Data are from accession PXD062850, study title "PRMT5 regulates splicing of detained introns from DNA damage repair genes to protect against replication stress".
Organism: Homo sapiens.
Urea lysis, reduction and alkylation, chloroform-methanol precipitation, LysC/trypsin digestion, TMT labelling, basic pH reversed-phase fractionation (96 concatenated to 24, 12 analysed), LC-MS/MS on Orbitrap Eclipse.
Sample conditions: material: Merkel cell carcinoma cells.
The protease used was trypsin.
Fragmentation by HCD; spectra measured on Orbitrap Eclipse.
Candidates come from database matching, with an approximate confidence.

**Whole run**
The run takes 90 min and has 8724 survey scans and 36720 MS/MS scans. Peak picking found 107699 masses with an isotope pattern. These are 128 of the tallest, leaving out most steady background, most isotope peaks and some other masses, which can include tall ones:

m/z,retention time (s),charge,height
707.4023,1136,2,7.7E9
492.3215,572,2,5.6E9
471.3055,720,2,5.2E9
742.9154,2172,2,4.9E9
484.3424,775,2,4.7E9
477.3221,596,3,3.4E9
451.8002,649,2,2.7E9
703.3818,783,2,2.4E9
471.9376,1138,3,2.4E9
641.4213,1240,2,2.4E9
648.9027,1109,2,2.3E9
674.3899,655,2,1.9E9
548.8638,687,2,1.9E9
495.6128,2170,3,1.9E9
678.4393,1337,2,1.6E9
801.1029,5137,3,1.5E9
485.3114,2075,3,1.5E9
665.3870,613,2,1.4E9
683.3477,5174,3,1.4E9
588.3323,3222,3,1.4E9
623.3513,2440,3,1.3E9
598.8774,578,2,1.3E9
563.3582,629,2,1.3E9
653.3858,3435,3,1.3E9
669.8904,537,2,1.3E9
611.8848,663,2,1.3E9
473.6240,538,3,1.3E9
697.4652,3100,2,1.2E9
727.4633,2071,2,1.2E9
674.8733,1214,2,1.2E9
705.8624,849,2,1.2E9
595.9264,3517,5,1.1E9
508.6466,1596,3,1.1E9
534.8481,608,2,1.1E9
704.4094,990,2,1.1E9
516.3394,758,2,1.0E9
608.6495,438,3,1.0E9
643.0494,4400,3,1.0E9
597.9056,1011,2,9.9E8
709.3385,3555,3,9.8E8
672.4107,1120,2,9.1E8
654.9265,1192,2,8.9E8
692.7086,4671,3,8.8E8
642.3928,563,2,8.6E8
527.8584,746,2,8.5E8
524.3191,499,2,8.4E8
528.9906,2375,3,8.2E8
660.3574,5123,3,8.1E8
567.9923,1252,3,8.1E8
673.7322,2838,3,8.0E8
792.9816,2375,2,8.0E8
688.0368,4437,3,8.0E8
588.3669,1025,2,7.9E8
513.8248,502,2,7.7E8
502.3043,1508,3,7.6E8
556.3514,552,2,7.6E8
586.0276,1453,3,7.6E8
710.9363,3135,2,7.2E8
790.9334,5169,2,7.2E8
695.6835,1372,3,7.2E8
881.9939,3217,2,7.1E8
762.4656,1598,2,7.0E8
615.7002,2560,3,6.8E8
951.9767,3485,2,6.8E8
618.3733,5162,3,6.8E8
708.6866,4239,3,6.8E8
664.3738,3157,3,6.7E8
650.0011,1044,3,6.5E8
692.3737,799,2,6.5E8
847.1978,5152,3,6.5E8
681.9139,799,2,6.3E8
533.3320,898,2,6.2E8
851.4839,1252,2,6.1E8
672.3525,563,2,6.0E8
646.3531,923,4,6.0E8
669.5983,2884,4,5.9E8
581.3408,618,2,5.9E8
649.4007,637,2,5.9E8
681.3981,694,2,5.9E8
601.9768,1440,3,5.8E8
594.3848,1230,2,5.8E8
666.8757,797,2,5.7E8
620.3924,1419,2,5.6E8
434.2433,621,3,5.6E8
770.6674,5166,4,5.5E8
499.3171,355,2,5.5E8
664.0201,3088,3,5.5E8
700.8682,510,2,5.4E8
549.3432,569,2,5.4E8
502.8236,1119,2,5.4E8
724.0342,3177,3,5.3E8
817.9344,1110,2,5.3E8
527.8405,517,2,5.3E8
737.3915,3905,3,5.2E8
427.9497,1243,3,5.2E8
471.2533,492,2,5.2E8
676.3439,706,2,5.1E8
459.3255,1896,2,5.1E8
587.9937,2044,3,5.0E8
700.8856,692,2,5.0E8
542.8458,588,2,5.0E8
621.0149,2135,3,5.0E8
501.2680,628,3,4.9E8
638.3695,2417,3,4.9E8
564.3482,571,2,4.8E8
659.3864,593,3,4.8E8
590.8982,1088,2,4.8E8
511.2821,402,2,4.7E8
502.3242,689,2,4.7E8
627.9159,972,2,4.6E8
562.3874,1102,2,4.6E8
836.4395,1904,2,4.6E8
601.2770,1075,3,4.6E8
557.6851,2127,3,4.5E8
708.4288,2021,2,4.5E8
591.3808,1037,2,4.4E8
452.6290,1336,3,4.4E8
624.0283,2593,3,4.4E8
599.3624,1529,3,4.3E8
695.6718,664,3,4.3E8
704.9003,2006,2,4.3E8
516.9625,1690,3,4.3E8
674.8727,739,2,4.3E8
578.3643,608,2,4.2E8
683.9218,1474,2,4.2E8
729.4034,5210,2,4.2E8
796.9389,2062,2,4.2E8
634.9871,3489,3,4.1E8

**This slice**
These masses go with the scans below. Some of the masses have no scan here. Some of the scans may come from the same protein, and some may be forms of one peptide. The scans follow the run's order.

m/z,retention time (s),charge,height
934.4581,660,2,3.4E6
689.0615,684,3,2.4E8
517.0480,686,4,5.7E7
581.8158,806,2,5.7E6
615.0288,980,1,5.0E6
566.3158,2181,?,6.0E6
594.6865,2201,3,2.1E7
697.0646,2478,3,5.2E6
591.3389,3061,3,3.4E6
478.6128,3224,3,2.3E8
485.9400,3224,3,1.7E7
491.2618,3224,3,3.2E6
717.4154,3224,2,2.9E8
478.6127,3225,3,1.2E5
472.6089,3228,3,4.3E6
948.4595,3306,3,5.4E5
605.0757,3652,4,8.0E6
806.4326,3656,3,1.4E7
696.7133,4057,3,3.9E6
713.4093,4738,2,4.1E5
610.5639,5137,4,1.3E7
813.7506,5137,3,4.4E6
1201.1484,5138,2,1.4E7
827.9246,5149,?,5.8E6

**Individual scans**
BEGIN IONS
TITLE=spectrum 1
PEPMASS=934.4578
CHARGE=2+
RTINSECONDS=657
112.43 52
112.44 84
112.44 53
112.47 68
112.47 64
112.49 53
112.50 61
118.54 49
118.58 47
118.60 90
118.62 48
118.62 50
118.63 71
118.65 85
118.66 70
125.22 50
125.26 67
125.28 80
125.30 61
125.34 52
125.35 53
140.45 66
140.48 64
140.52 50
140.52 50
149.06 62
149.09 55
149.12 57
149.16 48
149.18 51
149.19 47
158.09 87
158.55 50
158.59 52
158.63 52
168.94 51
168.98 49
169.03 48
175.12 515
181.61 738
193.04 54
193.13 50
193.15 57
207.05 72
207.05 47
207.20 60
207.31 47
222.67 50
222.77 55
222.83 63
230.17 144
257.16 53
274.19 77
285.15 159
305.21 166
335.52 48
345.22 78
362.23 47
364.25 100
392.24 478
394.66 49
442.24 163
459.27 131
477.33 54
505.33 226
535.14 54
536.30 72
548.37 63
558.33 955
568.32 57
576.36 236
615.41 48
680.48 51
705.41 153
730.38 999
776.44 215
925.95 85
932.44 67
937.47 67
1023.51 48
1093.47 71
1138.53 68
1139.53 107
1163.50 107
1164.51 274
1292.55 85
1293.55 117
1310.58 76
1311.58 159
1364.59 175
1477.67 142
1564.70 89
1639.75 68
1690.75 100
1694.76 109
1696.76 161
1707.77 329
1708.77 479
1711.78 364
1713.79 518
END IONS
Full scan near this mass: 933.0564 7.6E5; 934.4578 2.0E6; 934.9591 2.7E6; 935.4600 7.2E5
Candidate: [TMTpro]-SLAEAC[Carbamidomethyl]SDGDVNAVR
ID confidence: 0.99
From: Ankyrin repeat and KH domain-containing protein 1 (ANKHD1, Q8IWZ3)
Fragment matches: 158.09 [y(1)-17], 175.12 [y(1)], 257.16 [y(2)-17], 274.19 [y(2)], 285.15 [int(VNA)], 305.21 [intact tag], 345.22 [y(3)], 364.25 [a(1)], 392.24 [b(1)], 442.24 [y(4)-17], 459.27 [y(4)], 477.33 [a(2)], 505.33 [b(2)], 548.37 [a(3)], 558.33 [y(5)], 576.36 [b(3)], 705.41 [b(4)], 730.38 [y(7)], 776.44 [b(5)], 925.95 [precursor-17^2], 932.44 [y(9)], 1023.51 [b(7)], 1138.53 [b(8)], 1163.50 [y(11)], 1292.55 [y(12)], 1293.55 [y(12) M+1], 1310.58 [b(10)]

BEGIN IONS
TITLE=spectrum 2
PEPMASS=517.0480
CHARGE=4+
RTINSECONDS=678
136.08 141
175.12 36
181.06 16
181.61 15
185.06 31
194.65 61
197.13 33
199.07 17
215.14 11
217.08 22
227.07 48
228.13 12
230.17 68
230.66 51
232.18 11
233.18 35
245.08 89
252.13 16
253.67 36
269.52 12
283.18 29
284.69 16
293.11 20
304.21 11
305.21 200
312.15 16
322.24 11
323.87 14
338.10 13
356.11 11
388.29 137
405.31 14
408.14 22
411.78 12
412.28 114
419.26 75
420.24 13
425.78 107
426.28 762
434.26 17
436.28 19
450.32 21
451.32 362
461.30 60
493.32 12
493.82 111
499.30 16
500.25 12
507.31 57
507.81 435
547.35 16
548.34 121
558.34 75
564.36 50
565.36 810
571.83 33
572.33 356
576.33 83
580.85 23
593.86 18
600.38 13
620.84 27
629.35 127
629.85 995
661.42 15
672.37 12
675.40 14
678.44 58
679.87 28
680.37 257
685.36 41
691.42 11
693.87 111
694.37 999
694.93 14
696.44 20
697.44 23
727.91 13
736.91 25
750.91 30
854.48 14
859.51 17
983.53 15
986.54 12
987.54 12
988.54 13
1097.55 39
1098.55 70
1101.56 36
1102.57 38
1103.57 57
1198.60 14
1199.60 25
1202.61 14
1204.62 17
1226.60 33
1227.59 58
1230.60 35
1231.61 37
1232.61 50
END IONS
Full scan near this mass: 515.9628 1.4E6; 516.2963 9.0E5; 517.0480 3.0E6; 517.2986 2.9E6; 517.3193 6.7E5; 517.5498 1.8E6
Candidate: [TMTpro]-NK[TMTpro]YEDEINK[TMTpro]
ID confidence: 0.99
From: Keratin, type II cytoskeletal 8 (KRT8, P05787) (or a close relative)
Fragment matches: 136.08 [immonium Y], 217.08 [int(ED-28)], 227.07 [int(ED-18)], 228.13 [int(IN)], 245.08 [int(ED)], 283.18 [y(2)^2], 293.11 [int(YE)], 305.21 [intact tag], 408.14 [int(YED)], 419.26 [b(1)], 426.28 [b(2)^2], 451.32 [y(1)], 499.30 [b(3)-17^2], 507.81 [b(3)^2], 547.35 [y(2)-18], 548.34 [y(2)-17], 565.36 [y(2)], 572.33 [b(4)^2], 620.84 [b(5)-18^2], 629.85 [b(5)^2], 661.42 [y(3)-17], 678.44 [y(3)], 685.36 [b(6)-18^2], 694.37 [b(6)^2], 750.91 [b(7)^2]

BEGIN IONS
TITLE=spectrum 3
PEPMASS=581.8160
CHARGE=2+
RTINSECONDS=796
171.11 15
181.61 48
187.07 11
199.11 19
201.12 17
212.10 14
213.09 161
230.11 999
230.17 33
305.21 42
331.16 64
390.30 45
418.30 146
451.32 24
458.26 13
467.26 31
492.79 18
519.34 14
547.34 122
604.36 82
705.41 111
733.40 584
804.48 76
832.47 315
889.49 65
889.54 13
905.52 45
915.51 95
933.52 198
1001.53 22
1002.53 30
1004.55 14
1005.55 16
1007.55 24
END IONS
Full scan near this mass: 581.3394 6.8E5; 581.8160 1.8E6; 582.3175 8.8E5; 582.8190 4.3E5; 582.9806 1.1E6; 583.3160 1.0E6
Candidate: [TMTpro]-LEGEVTPN
ID confidence: 0.99
From: Ankyrin repeat and KH domain-containing protein 1 (ANKHD1, Q8IWZ3)
Fragment matches: 171.11 [int(TP-28)], 187.07 [int(EG)], 199.11 [int(TP)], 201.12 [int(VT)], 212.10 [y(2)-18], 213.09 [y(2)-17], 230.11 [y(2)], 305.21 [intact tag], 331.16 [y(3)], 390.30 [a(1)], 418.30 [b(1)], 519.34 [a(2)], 547.34 [b(2)], 604.36 [b(3)], 705.41 [a(4)], 733.40 [b(4)], 804.48 [a(5)], 832.47 [b(5)], 905.52 [a(6)], 915.51 [b(6)-18], 933.52 [b(6)]

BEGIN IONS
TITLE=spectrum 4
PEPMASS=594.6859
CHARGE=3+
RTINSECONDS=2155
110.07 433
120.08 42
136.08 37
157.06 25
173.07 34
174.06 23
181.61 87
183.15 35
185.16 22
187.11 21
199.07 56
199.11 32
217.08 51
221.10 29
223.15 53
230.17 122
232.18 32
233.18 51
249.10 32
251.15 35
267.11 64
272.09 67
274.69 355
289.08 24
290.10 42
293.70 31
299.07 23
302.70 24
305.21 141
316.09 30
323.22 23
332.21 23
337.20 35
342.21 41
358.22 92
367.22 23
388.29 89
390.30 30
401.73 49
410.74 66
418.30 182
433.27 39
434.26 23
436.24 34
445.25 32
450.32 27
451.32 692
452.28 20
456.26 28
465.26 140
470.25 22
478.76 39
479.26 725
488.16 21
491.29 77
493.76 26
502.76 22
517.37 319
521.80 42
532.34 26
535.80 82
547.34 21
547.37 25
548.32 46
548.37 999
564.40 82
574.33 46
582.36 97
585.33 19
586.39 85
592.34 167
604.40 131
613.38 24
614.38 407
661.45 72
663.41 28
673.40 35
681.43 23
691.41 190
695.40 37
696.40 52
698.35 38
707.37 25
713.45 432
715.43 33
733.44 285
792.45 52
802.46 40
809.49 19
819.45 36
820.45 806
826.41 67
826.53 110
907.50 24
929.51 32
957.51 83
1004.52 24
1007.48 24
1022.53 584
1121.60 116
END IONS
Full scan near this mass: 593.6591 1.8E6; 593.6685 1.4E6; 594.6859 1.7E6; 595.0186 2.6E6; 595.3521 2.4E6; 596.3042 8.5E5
Candidate: [TMTpro]-LVSESSDVLPK[TMTpro]
ID confidence: 0.99
From: Keratin, type II cytoskeletal 8 (KRT8, P05787) (or a close relative)
Fragment matches: 272.09 [int(SSD-18)], 274.69 [y(2)^2], 290.10 [int(SSD)], 305.21 [intact tag], 390.30 [a(1)], 418.30 [b(1)], 451.32 [y(1)], 517.37 [b(2)], 548.37 [y(2)], 586.39 [b(3)-18], 604.40 [b(3)], 661.45 [y(3)], 715.43 [b(4)-18], 733.44 [b(4)], 802.46 [b(5)-18], 907.50 [b(6)], 1004.52 [b(7)-18], 1022.53 [b(7)], 1121.60 [b(8)]

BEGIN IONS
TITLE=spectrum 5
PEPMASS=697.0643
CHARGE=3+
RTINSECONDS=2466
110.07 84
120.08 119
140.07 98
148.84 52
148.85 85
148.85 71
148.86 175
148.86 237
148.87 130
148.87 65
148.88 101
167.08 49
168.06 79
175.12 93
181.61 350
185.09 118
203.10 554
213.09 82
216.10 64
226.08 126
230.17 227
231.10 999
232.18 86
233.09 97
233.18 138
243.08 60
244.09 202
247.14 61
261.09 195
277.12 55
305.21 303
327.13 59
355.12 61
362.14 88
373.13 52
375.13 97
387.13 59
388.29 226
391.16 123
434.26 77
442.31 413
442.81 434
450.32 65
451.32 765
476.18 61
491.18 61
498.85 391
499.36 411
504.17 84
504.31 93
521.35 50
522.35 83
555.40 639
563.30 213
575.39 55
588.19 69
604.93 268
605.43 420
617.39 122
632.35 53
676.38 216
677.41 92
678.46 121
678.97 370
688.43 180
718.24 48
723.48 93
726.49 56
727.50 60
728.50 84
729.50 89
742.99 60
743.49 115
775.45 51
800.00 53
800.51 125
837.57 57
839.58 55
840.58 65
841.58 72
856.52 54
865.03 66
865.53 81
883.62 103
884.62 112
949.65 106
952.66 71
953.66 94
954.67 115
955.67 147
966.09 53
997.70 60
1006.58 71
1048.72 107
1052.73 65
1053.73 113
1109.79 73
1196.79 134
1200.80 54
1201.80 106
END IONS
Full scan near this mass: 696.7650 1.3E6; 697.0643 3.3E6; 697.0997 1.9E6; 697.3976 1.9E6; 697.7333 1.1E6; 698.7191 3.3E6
Candidate: TEMENEFVLIK[TMTpro]K[TMTpro]
ID confidence: 0.99
From: Keratin, type II cytoskeletal 8 (KRT8, P05787) (or a close relative)
Fragment matches: 120.08 [immonium F], 203.10 [a(2)], 213.09 [b(2)-18], 231.10 [b(2)], 305.21 [intact tag], 355.12 [int(ENE-18)], 362.14 [b(3)], 373.13 [int(ENE)], 375.13 [int(MEN)], 391.16 [int(NEF)], 442.31 [y(2)^2], 442.81 [y(2)^2 M+1], 451.32 [y(1)], 491.18 [b(4)], 498.85 [y(3)^2], 499.36 [y(3)^2 M+1], 504.17 [int(EMEN)], 555.40 [y(4)^2], 588.19 [b(5)-17], 604.93 [y(5)^2], 678.46 [y(6)^2], 742.99 [y(7)^2], 800.00 [y(8)^2], 883.62 [y(2)], 884.62 [y(2) M+1], 1109.79 [y(4)]

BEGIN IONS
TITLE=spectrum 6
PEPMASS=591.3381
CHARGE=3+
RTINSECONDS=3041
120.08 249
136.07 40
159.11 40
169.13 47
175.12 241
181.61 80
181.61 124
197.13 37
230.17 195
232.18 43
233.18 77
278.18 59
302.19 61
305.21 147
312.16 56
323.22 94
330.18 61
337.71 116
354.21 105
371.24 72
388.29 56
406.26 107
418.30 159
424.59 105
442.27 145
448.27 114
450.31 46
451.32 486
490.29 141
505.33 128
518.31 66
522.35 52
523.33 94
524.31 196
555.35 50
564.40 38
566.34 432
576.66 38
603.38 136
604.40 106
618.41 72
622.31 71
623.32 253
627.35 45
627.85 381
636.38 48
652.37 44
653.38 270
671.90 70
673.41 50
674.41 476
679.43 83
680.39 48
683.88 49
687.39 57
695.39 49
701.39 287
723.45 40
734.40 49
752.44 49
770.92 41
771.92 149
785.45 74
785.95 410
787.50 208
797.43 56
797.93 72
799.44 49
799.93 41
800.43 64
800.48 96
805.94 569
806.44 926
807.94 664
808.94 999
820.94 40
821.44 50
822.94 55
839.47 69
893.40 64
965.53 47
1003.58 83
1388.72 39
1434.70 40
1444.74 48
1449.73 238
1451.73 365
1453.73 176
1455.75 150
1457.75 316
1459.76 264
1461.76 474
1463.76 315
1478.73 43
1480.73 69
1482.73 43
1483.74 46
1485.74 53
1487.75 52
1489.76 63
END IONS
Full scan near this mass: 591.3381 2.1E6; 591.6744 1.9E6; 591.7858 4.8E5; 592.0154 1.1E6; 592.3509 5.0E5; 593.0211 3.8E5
Candidate: unidentified

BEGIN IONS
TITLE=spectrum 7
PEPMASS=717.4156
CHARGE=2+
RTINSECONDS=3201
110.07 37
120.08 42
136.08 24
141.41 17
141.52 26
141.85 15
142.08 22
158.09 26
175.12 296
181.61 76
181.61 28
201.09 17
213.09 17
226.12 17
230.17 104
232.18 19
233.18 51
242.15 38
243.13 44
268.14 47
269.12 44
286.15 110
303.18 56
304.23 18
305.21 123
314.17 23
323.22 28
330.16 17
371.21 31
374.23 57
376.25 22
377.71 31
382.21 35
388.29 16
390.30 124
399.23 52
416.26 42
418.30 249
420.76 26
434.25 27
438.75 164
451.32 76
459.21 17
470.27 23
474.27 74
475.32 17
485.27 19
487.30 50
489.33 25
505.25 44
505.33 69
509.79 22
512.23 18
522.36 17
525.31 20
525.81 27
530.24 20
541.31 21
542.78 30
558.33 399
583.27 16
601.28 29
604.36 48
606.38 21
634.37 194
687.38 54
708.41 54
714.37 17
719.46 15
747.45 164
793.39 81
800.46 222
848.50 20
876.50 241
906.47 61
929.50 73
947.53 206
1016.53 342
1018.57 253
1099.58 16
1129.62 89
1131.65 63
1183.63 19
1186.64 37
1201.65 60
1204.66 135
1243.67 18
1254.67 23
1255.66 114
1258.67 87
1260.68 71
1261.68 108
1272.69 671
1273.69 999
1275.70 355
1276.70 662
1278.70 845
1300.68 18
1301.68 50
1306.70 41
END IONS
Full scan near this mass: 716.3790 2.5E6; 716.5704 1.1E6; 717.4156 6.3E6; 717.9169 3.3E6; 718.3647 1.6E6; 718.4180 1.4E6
Candidate: [TMTpro]-LSELEAALQR
ID confidence: 0.99
From: Keratin, type II cytoskeletal 8 (KRT8, P05787) (or a close relative)
Fragment matches: 158.09 [y(1)-17], 175.12 [y(1)], 286.15 [y(2)-17], 303.18 [y(2)], 305.21 [intact tag], 314.17 [int(LEA)], 330.16 [int(SEL)], 390.30 [a(1)], 399.23 [y(3)-17], 416.26 [y(3)], 418.30 [b(1)], 459.21 [int(SELE)], 470.27 [y(4)-17], 487.30 [y(4)], 505.33 [b(2)], 541.31 [y(5)-17], 558.33 [y(5)], 606.38 [a(3)], 634.37 [b(3)], 687.38 [y(6)], 708.41 [precursor-18^2], 719.46 [a(4)], 747.45 [b(4)], 800.46 [y(7)], 848.50 [a(5)], 876.50 [b(5)], 929.50 [y(8)], 947.53 [b(6)], 1016.53 [y(9)], 1018.57 [b(7)], 1131.65 [b(8)]

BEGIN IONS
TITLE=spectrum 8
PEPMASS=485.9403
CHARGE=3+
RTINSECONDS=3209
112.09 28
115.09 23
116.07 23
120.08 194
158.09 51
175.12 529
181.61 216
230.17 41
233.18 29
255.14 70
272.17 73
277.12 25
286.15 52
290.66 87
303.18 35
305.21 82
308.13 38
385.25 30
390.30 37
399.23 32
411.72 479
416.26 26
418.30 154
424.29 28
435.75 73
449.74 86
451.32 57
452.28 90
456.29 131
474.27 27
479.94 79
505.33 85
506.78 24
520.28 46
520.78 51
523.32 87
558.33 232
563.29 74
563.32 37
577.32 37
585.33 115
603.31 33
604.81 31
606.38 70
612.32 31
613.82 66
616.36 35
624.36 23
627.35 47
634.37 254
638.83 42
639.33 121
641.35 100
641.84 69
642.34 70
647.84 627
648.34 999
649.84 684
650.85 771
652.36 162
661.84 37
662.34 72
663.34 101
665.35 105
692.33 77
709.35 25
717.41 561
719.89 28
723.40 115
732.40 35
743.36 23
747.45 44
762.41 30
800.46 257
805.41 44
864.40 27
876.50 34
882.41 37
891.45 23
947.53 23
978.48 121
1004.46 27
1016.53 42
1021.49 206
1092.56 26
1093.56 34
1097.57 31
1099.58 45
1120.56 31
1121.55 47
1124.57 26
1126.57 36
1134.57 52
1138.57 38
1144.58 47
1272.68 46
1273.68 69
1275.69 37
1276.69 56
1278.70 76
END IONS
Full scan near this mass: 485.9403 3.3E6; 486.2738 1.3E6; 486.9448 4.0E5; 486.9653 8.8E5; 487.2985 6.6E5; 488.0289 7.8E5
Candidate: no reliable match

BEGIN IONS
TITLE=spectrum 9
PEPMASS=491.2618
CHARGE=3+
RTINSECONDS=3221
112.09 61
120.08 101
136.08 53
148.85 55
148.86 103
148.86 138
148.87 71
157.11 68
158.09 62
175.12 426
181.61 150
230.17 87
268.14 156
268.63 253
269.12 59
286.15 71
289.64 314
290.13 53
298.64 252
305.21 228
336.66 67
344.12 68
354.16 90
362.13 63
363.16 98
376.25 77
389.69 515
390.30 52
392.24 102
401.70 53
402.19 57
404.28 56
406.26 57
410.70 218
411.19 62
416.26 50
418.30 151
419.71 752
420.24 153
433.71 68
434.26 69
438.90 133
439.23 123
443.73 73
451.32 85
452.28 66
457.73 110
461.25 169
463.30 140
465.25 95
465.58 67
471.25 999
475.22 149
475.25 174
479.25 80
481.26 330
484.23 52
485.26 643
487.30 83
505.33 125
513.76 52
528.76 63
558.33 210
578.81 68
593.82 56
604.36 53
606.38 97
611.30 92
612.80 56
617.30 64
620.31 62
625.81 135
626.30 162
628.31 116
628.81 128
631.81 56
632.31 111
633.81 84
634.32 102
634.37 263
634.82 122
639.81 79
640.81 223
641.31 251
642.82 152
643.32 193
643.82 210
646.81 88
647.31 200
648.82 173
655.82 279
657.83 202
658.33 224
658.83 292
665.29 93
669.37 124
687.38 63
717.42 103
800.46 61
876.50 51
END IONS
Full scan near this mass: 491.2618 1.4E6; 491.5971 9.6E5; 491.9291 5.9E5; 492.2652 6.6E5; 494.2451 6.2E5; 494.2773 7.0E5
Relative to scan 7, this peptide measures about 37.95 Da heavier. Shared peaks include scan 7's b(1), b(2), b(3), y(1), y(3), y(4) and y(5).
Candidate: [TMTpro]-LSELEAALQR plus a calcium ion in place of two protons (+37.947 Da), site not determined
ID confidence: 0.90
From: Keratin, type II cytoskeletal 8 (KRT8, P05787) (or a close relative)
Fragment matches: 112.09 [immonium R-17], 157.11 [y(1)-18], 158.09 [y(1)-17], 175.12 [y(1)], 286.15 [y(2)-17], 305.21 [intact tag], 354.16 [y(6)-18^2], 363.16 [y(6)^2], 390.30 [a(1)], 410.70 [y(7)-18^2], 411.19 [y(7)-17^2], 416.26 [y(3)], 418.30 [b(1)], 419.71 [y(7)^2], 475.22 [y(8)-18^2], 484.23 [y(8)^2], 485.26 [precursor-18^3], 487.30 [y(4)], 505.33 [b(2)], 558.33 [y(5)], 606.38 [a(3)], 634.37 [b(3)]

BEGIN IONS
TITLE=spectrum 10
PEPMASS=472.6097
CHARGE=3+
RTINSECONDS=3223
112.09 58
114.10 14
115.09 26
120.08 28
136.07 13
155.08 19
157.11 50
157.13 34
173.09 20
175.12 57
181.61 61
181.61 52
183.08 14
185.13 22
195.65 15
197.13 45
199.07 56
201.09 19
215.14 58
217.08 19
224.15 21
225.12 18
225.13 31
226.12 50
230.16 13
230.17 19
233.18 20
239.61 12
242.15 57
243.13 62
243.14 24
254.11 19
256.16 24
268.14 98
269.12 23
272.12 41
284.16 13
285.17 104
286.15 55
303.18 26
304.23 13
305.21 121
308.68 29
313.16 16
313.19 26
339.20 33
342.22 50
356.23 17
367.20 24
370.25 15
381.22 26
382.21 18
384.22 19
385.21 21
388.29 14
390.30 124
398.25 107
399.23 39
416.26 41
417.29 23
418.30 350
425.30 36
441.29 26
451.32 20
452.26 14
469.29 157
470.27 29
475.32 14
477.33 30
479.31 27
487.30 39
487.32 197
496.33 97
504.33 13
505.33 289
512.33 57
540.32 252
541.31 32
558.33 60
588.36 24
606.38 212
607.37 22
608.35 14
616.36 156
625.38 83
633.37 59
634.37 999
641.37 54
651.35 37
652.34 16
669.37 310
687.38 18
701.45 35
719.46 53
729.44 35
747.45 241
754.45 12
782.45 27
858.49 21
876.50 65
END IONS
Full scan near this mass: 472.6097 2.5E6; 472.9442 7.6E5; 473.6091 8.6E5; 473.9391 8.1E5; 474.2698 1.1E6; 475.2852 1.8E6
Compared with scan 7, the neutral mass is about 18.01 Da lighter. Recurring here: that scan's b(2), b(3), b(4), y(1), y(2), y(3), y(4) and y(5). Shifted by that mass: that scan's b(5) to 858.49, y(6) to 669.37, y(7) to 782.45.
Candidate: [TMTpro]-LSELE[Dehydrated]AALQR
ID confidence: 0.85
Other candidates: something unlisted - 0.15
From: Keratin, type II cytoskeletal 8 (KRT8, P05787) (or a close relative)
Fragment matches: 112.09 [immonium R-17], 155.08 [int(E[Dehydrated]A-28)], 157.11 [y(1)-18], 157.13 [int(AL-28)], 175.12 [y(1)], 183.08 [int(E[Dehydrated]A)], 185.13 [int(AL)], 197.13 [int(LE[Dehydrated]-28)], 199.07 [int(SE-18)], 215.14 [int(EL-28)], 217.08 [int(SE)], 225.12 [int(LE[Dehydrated])], 242.15 [int(LQ)], 243.13 [int(EL)], 254.11 [int(E[Dehydrated]AA)], 256.16 [int(AAL)], 285.17 [y(2)-18], 286.15 [y(2)-17], 303.18 [y(2)], 305.21 [intact tag], 313.19 [int(ALQ)], 367.20 [int(LE[Dehydrated]AA)], 384.22 [int(AALQ)], 390.30 [a(1)], 398.25 [y(3)-18], 399.23 [y(3)-17], 416.26 [y(3)], 418.30 [b(1)], 469.29 [y(4)-18], 470.27 [y(4)-17], 477.33 [a(2)], 487.30 [y(4)], 487.32 [b(2)-18], 505.33 [b(2)], 541.31 [y(5)-17], 558.33 [y(5)], 606.38 [a(3)], 616.36 [b(3)-18], 634.37 [b(3)], 651.35 [y(6)-18], 652.34 [y(6)-17], 669.37 [y(6)], 719.46 [a(4)], 729.44 [b(4)-18], 747.45 [b(4)], 782.45 [y(7)], 858.49 [b(5)]

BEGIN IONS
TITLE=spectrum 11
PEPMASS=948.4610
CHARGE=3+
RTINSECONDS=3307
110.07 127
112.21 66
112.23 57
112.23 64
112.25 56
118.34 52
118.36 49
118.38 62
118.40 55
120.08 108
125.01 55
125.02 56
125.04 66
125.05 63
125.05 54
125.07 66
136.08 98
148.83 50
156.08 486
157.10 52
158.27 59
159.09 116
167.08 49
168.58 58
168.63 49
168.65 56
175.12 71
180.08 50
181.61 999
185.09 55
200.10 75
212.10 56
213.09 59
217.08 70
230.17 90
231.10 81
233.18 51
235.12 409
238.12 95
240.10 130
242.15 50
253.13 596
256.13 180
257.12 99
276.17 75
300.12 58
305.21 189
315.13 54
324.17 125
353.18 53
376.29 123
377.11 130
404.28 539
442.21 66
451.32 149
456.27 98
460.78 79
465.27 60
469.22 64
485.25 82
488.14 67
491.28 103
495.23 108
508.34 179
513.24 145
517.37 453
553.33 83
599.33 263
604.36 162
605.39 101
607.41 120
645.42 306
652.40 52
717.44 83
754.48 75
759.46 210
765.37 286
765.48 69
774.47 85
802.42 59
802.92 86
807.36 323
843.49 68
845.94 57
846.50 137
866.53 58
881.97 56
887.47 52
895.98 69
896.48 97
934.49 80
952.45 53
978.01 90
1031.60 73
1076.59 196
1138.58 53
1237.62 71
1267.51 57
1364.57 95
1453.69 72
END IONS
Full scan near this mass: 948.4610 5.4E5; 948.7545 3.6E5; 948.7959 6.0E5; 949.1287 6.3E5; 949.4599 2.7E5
Candidate: [TMTpro]-VIQNSTEC[Carbamidomethyl]TDAQQIWPGTWAPH
ID confidence: 0.90
From: Ankyrin repeat and KH domain-containing protein 1 (ANKHD1, Q8IWZ3)
Fragment matches: 110.07 [immonium H], 156.08 [y(1)], 159.09 [immonium W], 235.12 [y(2)-18], 238.12 [int(PGT-18)], 253.13 [y(2)], 256.13 [int(PGT)], 305.21 [intact tag], 315.13 [int(DAQ)], 324.17 [y(3)], 376.29 [a(1)], 377.11 [int(C[Carbamidomethyl]TD)], 404.28 [b(1)], 442.21 [int(WPGT)], 513.24 [int(PGTWA)], 517.37 [b(2)], 645.42 [b(3)], 759.46 [b(4)], 765.37 [y(7)], 846.50 [b(5)], 1076.59 [b(7)]

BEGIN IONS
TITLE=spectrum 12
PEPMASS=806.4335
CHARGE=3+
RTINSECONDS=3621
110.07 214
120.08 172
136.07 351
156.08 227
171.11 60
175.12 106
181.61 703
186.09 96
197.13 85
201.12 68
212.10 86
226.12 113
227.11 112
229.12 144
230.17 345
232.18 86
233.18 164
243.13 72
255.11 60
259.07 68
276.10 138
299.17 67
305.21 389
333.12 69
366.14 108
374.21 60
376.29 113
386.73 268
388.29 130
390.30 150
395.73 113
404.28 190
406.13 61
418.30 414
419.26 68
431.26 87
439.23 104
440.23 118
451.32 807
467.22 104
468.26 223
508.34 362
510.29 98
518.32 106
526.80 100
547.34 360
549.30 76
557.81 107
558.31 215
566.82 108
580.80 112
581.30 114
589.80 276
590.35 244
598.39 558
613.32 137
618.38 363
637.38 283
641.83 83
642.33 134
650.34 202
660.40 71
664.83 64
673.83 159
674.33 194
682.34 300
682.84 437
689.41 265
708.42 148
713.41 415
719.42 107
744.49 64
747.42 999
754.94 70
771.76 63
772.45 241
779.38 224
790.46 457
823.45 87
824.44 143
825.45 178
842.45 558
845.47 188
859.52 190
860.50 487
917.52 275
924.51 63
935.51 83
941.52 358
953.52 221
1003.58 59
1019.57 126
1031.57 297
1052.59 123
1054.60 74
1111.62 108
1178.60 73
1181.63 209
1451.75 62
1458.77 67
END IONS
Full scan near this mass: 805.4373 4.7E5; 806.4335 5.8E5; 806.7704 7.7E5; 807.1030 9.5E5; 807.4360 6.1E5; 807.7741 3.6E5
Candidate: [TMTpro]-LEAELGNM[Oxidation]QGLVEDFK[TMTpro]
ID confidence: 0.99
From: Keratin, type II cytoskeletal 8 (KRT8, P05787) (or a close relative)
Fragment matches: 120.08 [immonium F], 299.17 [int(QGL)], 305.21 [intact tag], 333.12 [int(M[Oxidation]QG)], 390.30 [a(1)], 418.30 [b(1)], 451.32 [y(1)], 547.34 [b(2)], 598.39 [y(2)], 618.38 [b(3)], 713.41 [y(3)], 719.42 [a(4)], 747.42 [b(4)], 824.44 [y(4)-18], 842.45 [y(4)], 860.50 [b(5)], 917.52 [b(6)], 941.52 [y(5)], 1003.58 [a(7)], 1031.57 [b(7)], 1054.60 [y(6)], 1111.62 [y(7)], 1178.60 [b(8)]

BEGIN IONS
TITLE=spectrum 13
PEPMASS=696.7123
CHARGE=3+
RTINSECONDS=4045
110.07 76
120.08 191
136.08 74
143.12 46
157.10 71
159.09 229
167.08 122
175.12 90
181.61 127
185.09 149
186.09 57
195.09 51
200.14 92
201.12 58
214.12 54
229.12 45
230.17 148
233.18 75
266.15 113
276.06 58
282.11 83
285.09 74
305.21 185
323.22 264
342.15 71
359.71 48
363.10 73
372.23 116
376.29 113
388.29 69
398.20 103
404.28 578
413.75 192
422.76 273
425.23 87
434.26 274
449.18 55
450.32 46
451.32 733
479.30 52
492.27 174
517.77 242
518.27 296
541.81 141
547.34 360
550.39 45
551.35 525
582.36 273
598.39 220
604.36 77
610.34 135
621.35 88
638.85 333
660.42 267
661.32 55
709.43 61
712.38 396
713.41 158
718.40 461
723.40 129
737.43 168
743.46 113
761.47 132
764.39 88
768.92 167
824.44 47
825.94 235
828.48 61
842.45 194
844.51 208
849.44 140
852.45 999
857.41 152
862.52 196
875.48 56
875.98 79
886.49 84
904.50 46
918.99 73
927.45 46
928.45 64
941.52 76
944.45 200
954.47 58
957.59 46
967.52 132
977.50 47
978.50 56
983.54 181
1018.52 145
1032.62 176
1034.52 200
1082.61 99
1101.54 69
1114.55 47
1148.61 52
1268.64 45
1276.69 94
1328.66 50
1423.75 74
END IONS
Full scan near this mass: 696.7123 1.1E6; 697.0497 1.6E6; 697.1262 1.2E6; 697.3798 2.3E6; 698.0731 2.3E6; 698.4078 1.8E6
Relative to scan 12, the neutral mass is about 329.16 Da lighter. The peaks in common include scan 12's y(1), y(2), y(3), y(4) and y(5). Shifted by that mass: scan 12's b(8) to 849.44 (b(5) here).
Candidate: [TMTpro]-ELGNMQGLVEDFK[TMTpro]
ID confidence: 0.99
From: Keratin, type II cytoskeletal 8 (KRT8, P05787) (or a close relative)
Fragment matches: 120.08 [immonium F], 305.21 [intact tag], 434.26 [b(1)], 451.32 [y(1)], 547.34 [b(2)], 598.39 [y(2)], 604.36 [b(3)], 713.41 [y(3)], 718.40 [b(4)], 824.44 [y(4)-18], 842.45 [y(4)], 849.44 [b(5)], 941.52 [y(5)], 977.50 [b(6)], 978.50 [b(6) M+1], 1034.52 [b(7)]

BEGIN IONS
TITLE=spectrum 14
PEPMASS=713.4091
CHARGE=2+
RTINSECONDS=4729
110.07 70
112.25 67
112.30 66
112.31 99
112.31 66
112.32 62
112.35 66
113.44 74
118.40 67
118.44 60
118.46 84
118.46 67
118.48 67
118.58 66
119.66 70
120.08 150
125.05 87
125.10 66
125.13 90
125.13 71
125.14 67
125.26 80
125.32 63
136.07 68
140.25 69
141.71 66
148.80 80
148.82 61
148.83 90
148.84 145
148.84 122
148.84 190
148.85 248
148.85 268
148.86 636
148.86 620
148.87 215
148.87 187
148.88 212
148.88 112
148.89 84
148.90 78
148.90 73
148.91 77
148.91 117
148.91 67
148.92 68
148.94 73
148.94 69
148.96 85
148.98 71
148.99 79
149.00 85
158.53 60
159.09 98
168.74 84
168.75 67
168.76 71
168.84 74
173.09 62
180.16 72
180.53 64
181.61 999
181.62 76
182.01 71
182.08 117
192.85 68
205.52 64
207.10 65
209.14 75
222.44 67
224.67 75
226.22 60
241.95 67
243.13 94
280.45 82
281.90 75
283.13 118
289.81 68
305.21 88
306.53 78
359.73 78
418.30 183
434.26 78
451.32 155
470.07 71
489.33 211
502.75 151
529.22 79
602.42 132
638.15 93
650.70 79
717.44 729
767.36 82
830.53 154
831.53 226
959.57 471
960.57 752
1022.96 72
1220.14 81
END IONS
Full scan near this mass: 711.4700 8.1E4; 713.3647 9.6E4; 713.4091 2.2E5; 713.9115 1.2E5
Candidate: [TMTpro]-LALDIEIATY
ID confidence: 0.90
Other candidates: [TMTpro]-LALDLEIATY - 0.10
From: Keratin, type II cytoskeletal 8 (KRT8, P05787) (or a close relative)
Fragment matches for the leading candidate: 136.07 [immonium Y], 182.08 [y(1)], 283.13 [y(2)], 305.21 [intact tag], 418.30 [b(1)], 489.33 [b(2)], 602.42 [b(3)], 717.44 [b(4)], 830.53 [b(5)], 959.57 [b(6)]

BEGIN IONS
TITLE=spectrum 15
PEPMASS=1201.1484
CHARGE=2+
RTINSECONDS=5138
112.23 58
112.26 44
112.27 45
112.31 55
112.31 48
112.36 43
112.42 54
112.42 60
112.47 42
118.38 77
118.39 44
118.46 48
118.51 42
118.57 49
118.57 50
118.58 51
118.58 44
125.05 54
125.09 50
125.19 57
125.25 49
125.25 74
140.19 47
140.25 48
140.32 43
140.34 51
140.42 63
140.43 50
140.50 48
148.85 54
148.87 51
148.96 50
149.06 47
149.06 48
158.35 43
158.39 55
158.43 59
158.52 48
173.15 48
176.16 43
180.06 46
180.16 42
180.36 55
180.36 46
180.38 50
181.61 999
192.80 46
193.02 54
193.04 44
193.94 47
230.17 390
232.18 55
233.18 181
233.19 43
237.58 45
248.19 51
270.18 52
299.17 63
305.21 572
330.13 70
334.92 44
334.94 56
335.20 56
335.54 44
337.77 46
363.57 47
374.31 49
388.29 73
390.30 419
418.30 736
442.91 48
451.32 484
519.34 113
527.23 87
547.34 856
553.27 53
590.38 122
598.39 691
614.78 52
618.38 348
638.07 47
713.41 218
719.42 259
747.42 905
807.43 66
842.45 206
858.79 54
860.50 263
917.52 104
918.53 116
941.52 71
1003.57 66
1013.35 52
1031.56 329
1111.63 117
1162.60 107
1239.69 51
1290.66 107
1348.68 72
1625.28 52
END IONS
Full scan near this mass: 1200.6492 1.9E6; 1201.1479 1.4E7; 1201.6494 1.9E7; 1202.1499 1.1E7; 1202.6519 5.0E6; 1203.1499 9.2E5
Relative to scan 12, this peptide measures about 16.00 Da lighter. Shared peaks include that scan's b(6), b(7), y(1), y(2), y(3), y(4), y(5) and y(7). Moved by the same mass: scan 12's b(8) to 1162.60.
Candidate: [TMTpro]-LEAELGNMQGLVEDFK[TMTpro]
ID confidence: 0.99
From: Keratin, type II cytoskeletal 8 (KRT8, P05787) (or a close relative)
Fragment matches: 270.18 [int(GLV)], 299.17 [int(QGL)], 305.21 [intact tag], 330.13 [int(EAE)], 390.30 [a(1)], 418.30 [b(1)], 451.32 [y(1)], 519.34 [a(2)], 547.34 [b(2)], 590.38 [a(3)], 598.39 [y(2)], 618.38 [b(3)], 713.41 [y(3)], 719.42 [a(4)], 747.42 [b(4)], 842.45 [y(4)], 860.50 [b(5)], 917.52 [b(6)], 918.53 [b(6) M+1], 941.52 [y(5)], 1003.57 [a(7)], 1031.56 [b(7)], 1111.63 [y(7)], 1162.60 [b(8)], 1239.69 [y(8)], 1290.66 [b(9)]

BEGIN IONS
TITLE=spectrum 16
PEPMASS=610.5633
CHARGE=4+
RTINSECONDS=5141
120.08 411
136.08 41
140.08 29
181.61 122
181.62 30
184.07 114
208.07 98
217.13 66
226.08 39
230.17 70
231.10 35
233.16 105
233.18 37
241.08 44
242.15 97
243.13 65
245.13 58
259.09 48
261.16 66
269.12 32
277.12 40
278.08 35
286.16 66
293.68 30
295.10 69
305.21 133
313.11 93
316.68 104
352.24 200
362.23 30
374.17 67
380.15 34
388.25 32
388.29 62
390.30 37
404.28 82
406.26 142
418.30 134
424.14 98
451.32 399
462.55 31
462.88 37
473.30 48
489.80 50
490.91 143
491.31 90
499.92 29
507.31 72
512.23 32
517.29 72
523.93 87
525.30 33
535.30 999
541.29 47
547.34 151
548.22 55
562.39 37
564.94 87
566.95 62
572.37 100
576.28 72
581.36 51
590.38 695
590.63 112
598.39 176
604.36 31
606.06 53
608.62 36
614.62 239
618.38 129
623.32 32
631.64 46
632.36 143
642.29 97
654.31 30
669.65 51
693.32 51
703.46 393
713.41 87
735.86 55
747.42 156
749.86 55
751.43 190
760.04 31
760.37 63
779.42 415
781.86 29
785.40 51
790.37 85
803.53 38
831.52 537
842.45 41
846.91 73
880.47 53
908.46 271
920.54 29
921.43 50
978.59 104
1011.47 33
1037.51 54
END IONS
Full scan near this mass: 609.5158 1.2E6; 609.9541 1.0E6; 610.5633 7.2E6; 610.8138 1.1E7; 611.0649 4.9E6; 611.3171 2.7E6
Compared with scan 15, this peptide measures about 37.94 Da heavier. The peaks in common include scan 15's b(1), b(2), b(3), b(4), y(1), y(2) and y(3).
Candidate: [TMTpro]-LEAELGNMQGLVEDFK[TMTpro], carrying a calcium ion in place of two protons (+37.947 Da) at an undetermined site
ID confidence: 0.90
From: Keratin, type II cytoskeletal 8 (KRT8, P05787) (or a close relative)
Fragment matches: 120.08 [immonium F], 305.21 [intact tag], 390.30 [a(1)], 418.30 [b(1)], 451.32 [y(1)], 547.34 [b(2)], 581.36 [y(2)-17], 590.38 [a(3)], 598.39 [y(2)], 606.06 [precursor-18^4], 618.38 [b(3)], 713.41 [y(3)], 747.42 [b(4)], 781.86 [y(11)-17^2], 790.37 [y(11)^2], 846.91 [y(12)^2], 1011.47 [y(15)^2]

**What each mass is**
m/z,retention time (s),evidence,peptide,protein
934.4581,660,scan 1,[TMTpro]-SLAEAC[Carbamidomethyl]SDGDVNAVR,ANKHD1
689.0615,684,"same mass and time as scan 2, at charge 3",[TMTpro]-NK[TMTpro]YEDEINK[TMTpro],KRT8 (or a close relative)
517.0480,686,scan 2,[TMTpro]-NK[TMTpro]YEDEINK[TMTpro],KRT8 (or a close relative)
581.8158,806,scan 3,[TMTpro]-LEGEVTPN,ANKHD1
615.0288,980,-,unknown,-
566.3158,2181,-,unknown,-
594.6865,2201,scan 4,[TMTpro]-LVSESSDVLPK[TMTpro],KRT8 (or a close relative)
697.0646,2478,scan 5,TEMENEFVLIK[TMTpro]K[TMTpro],KRT8 (or a close relative)
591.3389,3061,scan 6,unknown,-
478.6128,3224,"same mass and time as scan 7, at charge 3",[TMTpro]-LSELEAALQR,KRT8 (or a close relative)
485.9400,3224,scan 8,unknown,-
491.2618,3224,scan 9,[TMTpro]-LSELEAALQR with a calcium ion in place of two protons (+37.947 Da); the site is not settled,KRT8 (or a close relative)
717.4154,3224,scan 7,[TMTpro]-LSELEAALQR,KRT8 (or a close relative)
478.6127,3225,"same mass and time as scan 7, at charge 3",[TMTpro]-LSELEAALQR,KRT8 (or a close relative)
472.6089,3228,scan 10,[TMTpro]-LSELE[Dehydrated]AALQR,KRT8 (or a close relative)
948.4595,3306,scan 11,[TMTpro]-VIQNSTEC[Carbamidomethyl]TDAQQIWPGTWAPH,ANKHD1
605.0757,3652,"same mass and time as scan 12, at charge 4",[TMTpro]-LEAELGNM[Oxidation]QGLVEDFK[TMTpro],KRT8 (or a close relative)
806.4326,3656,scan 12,[TMTpro]-LEAELGNM[Oxidation]QGLVEDFK[TMTpro],KRT8 (or a close relative)
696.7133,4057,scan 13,[TMTpro]-ELGNMQGLVEDFK[TMTpro],KRT8 (or a close relative)
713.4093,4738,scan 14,[TMTpro]-LALDIEIATY,KRT8 (or a close relative)
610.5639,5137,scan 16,[TMTpro]-LEAELGNMQGLVEDFK[TMTpro] with a calcium ion in place of two protons (+37.947 Da) (unlocalised),KRT8 (or a close relative)
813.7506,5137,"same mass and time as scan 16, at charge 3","[TMTpro]-LEAELGNMQGLVEDFK[TMTpro] and a calcium ion in place of two protons (+37.947 Da), position not fixed by the fragments",KRT8 (or a close relative)
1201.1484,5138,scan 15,[TMTpro]-LEAELGNMQGLVEDFK[TMTpro],KRT8 (or a close relative)
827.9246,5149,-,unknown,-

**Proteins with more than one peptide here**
- Scans 1, 3 and 11: 3 peptides of Ankyrin repeat and KH domain-containing protein 1 (ANKHD1, Q8IWZ3). These scans cover residues 208-222, 1648-1655 and 2511-2532 of its 2542 residues.
- Scans 2, 4, 5, 7, 9, 10, 12, 13, 14, 15 and 16: 7 peptides of Keratin, type II cytoskeletal 8 (KRT8, P05787). These scans cover residues 161-185, 187-198, 353-362, 382-391 and 473-483 of its 483 residues. 2 of the peptides could also come from a close relative.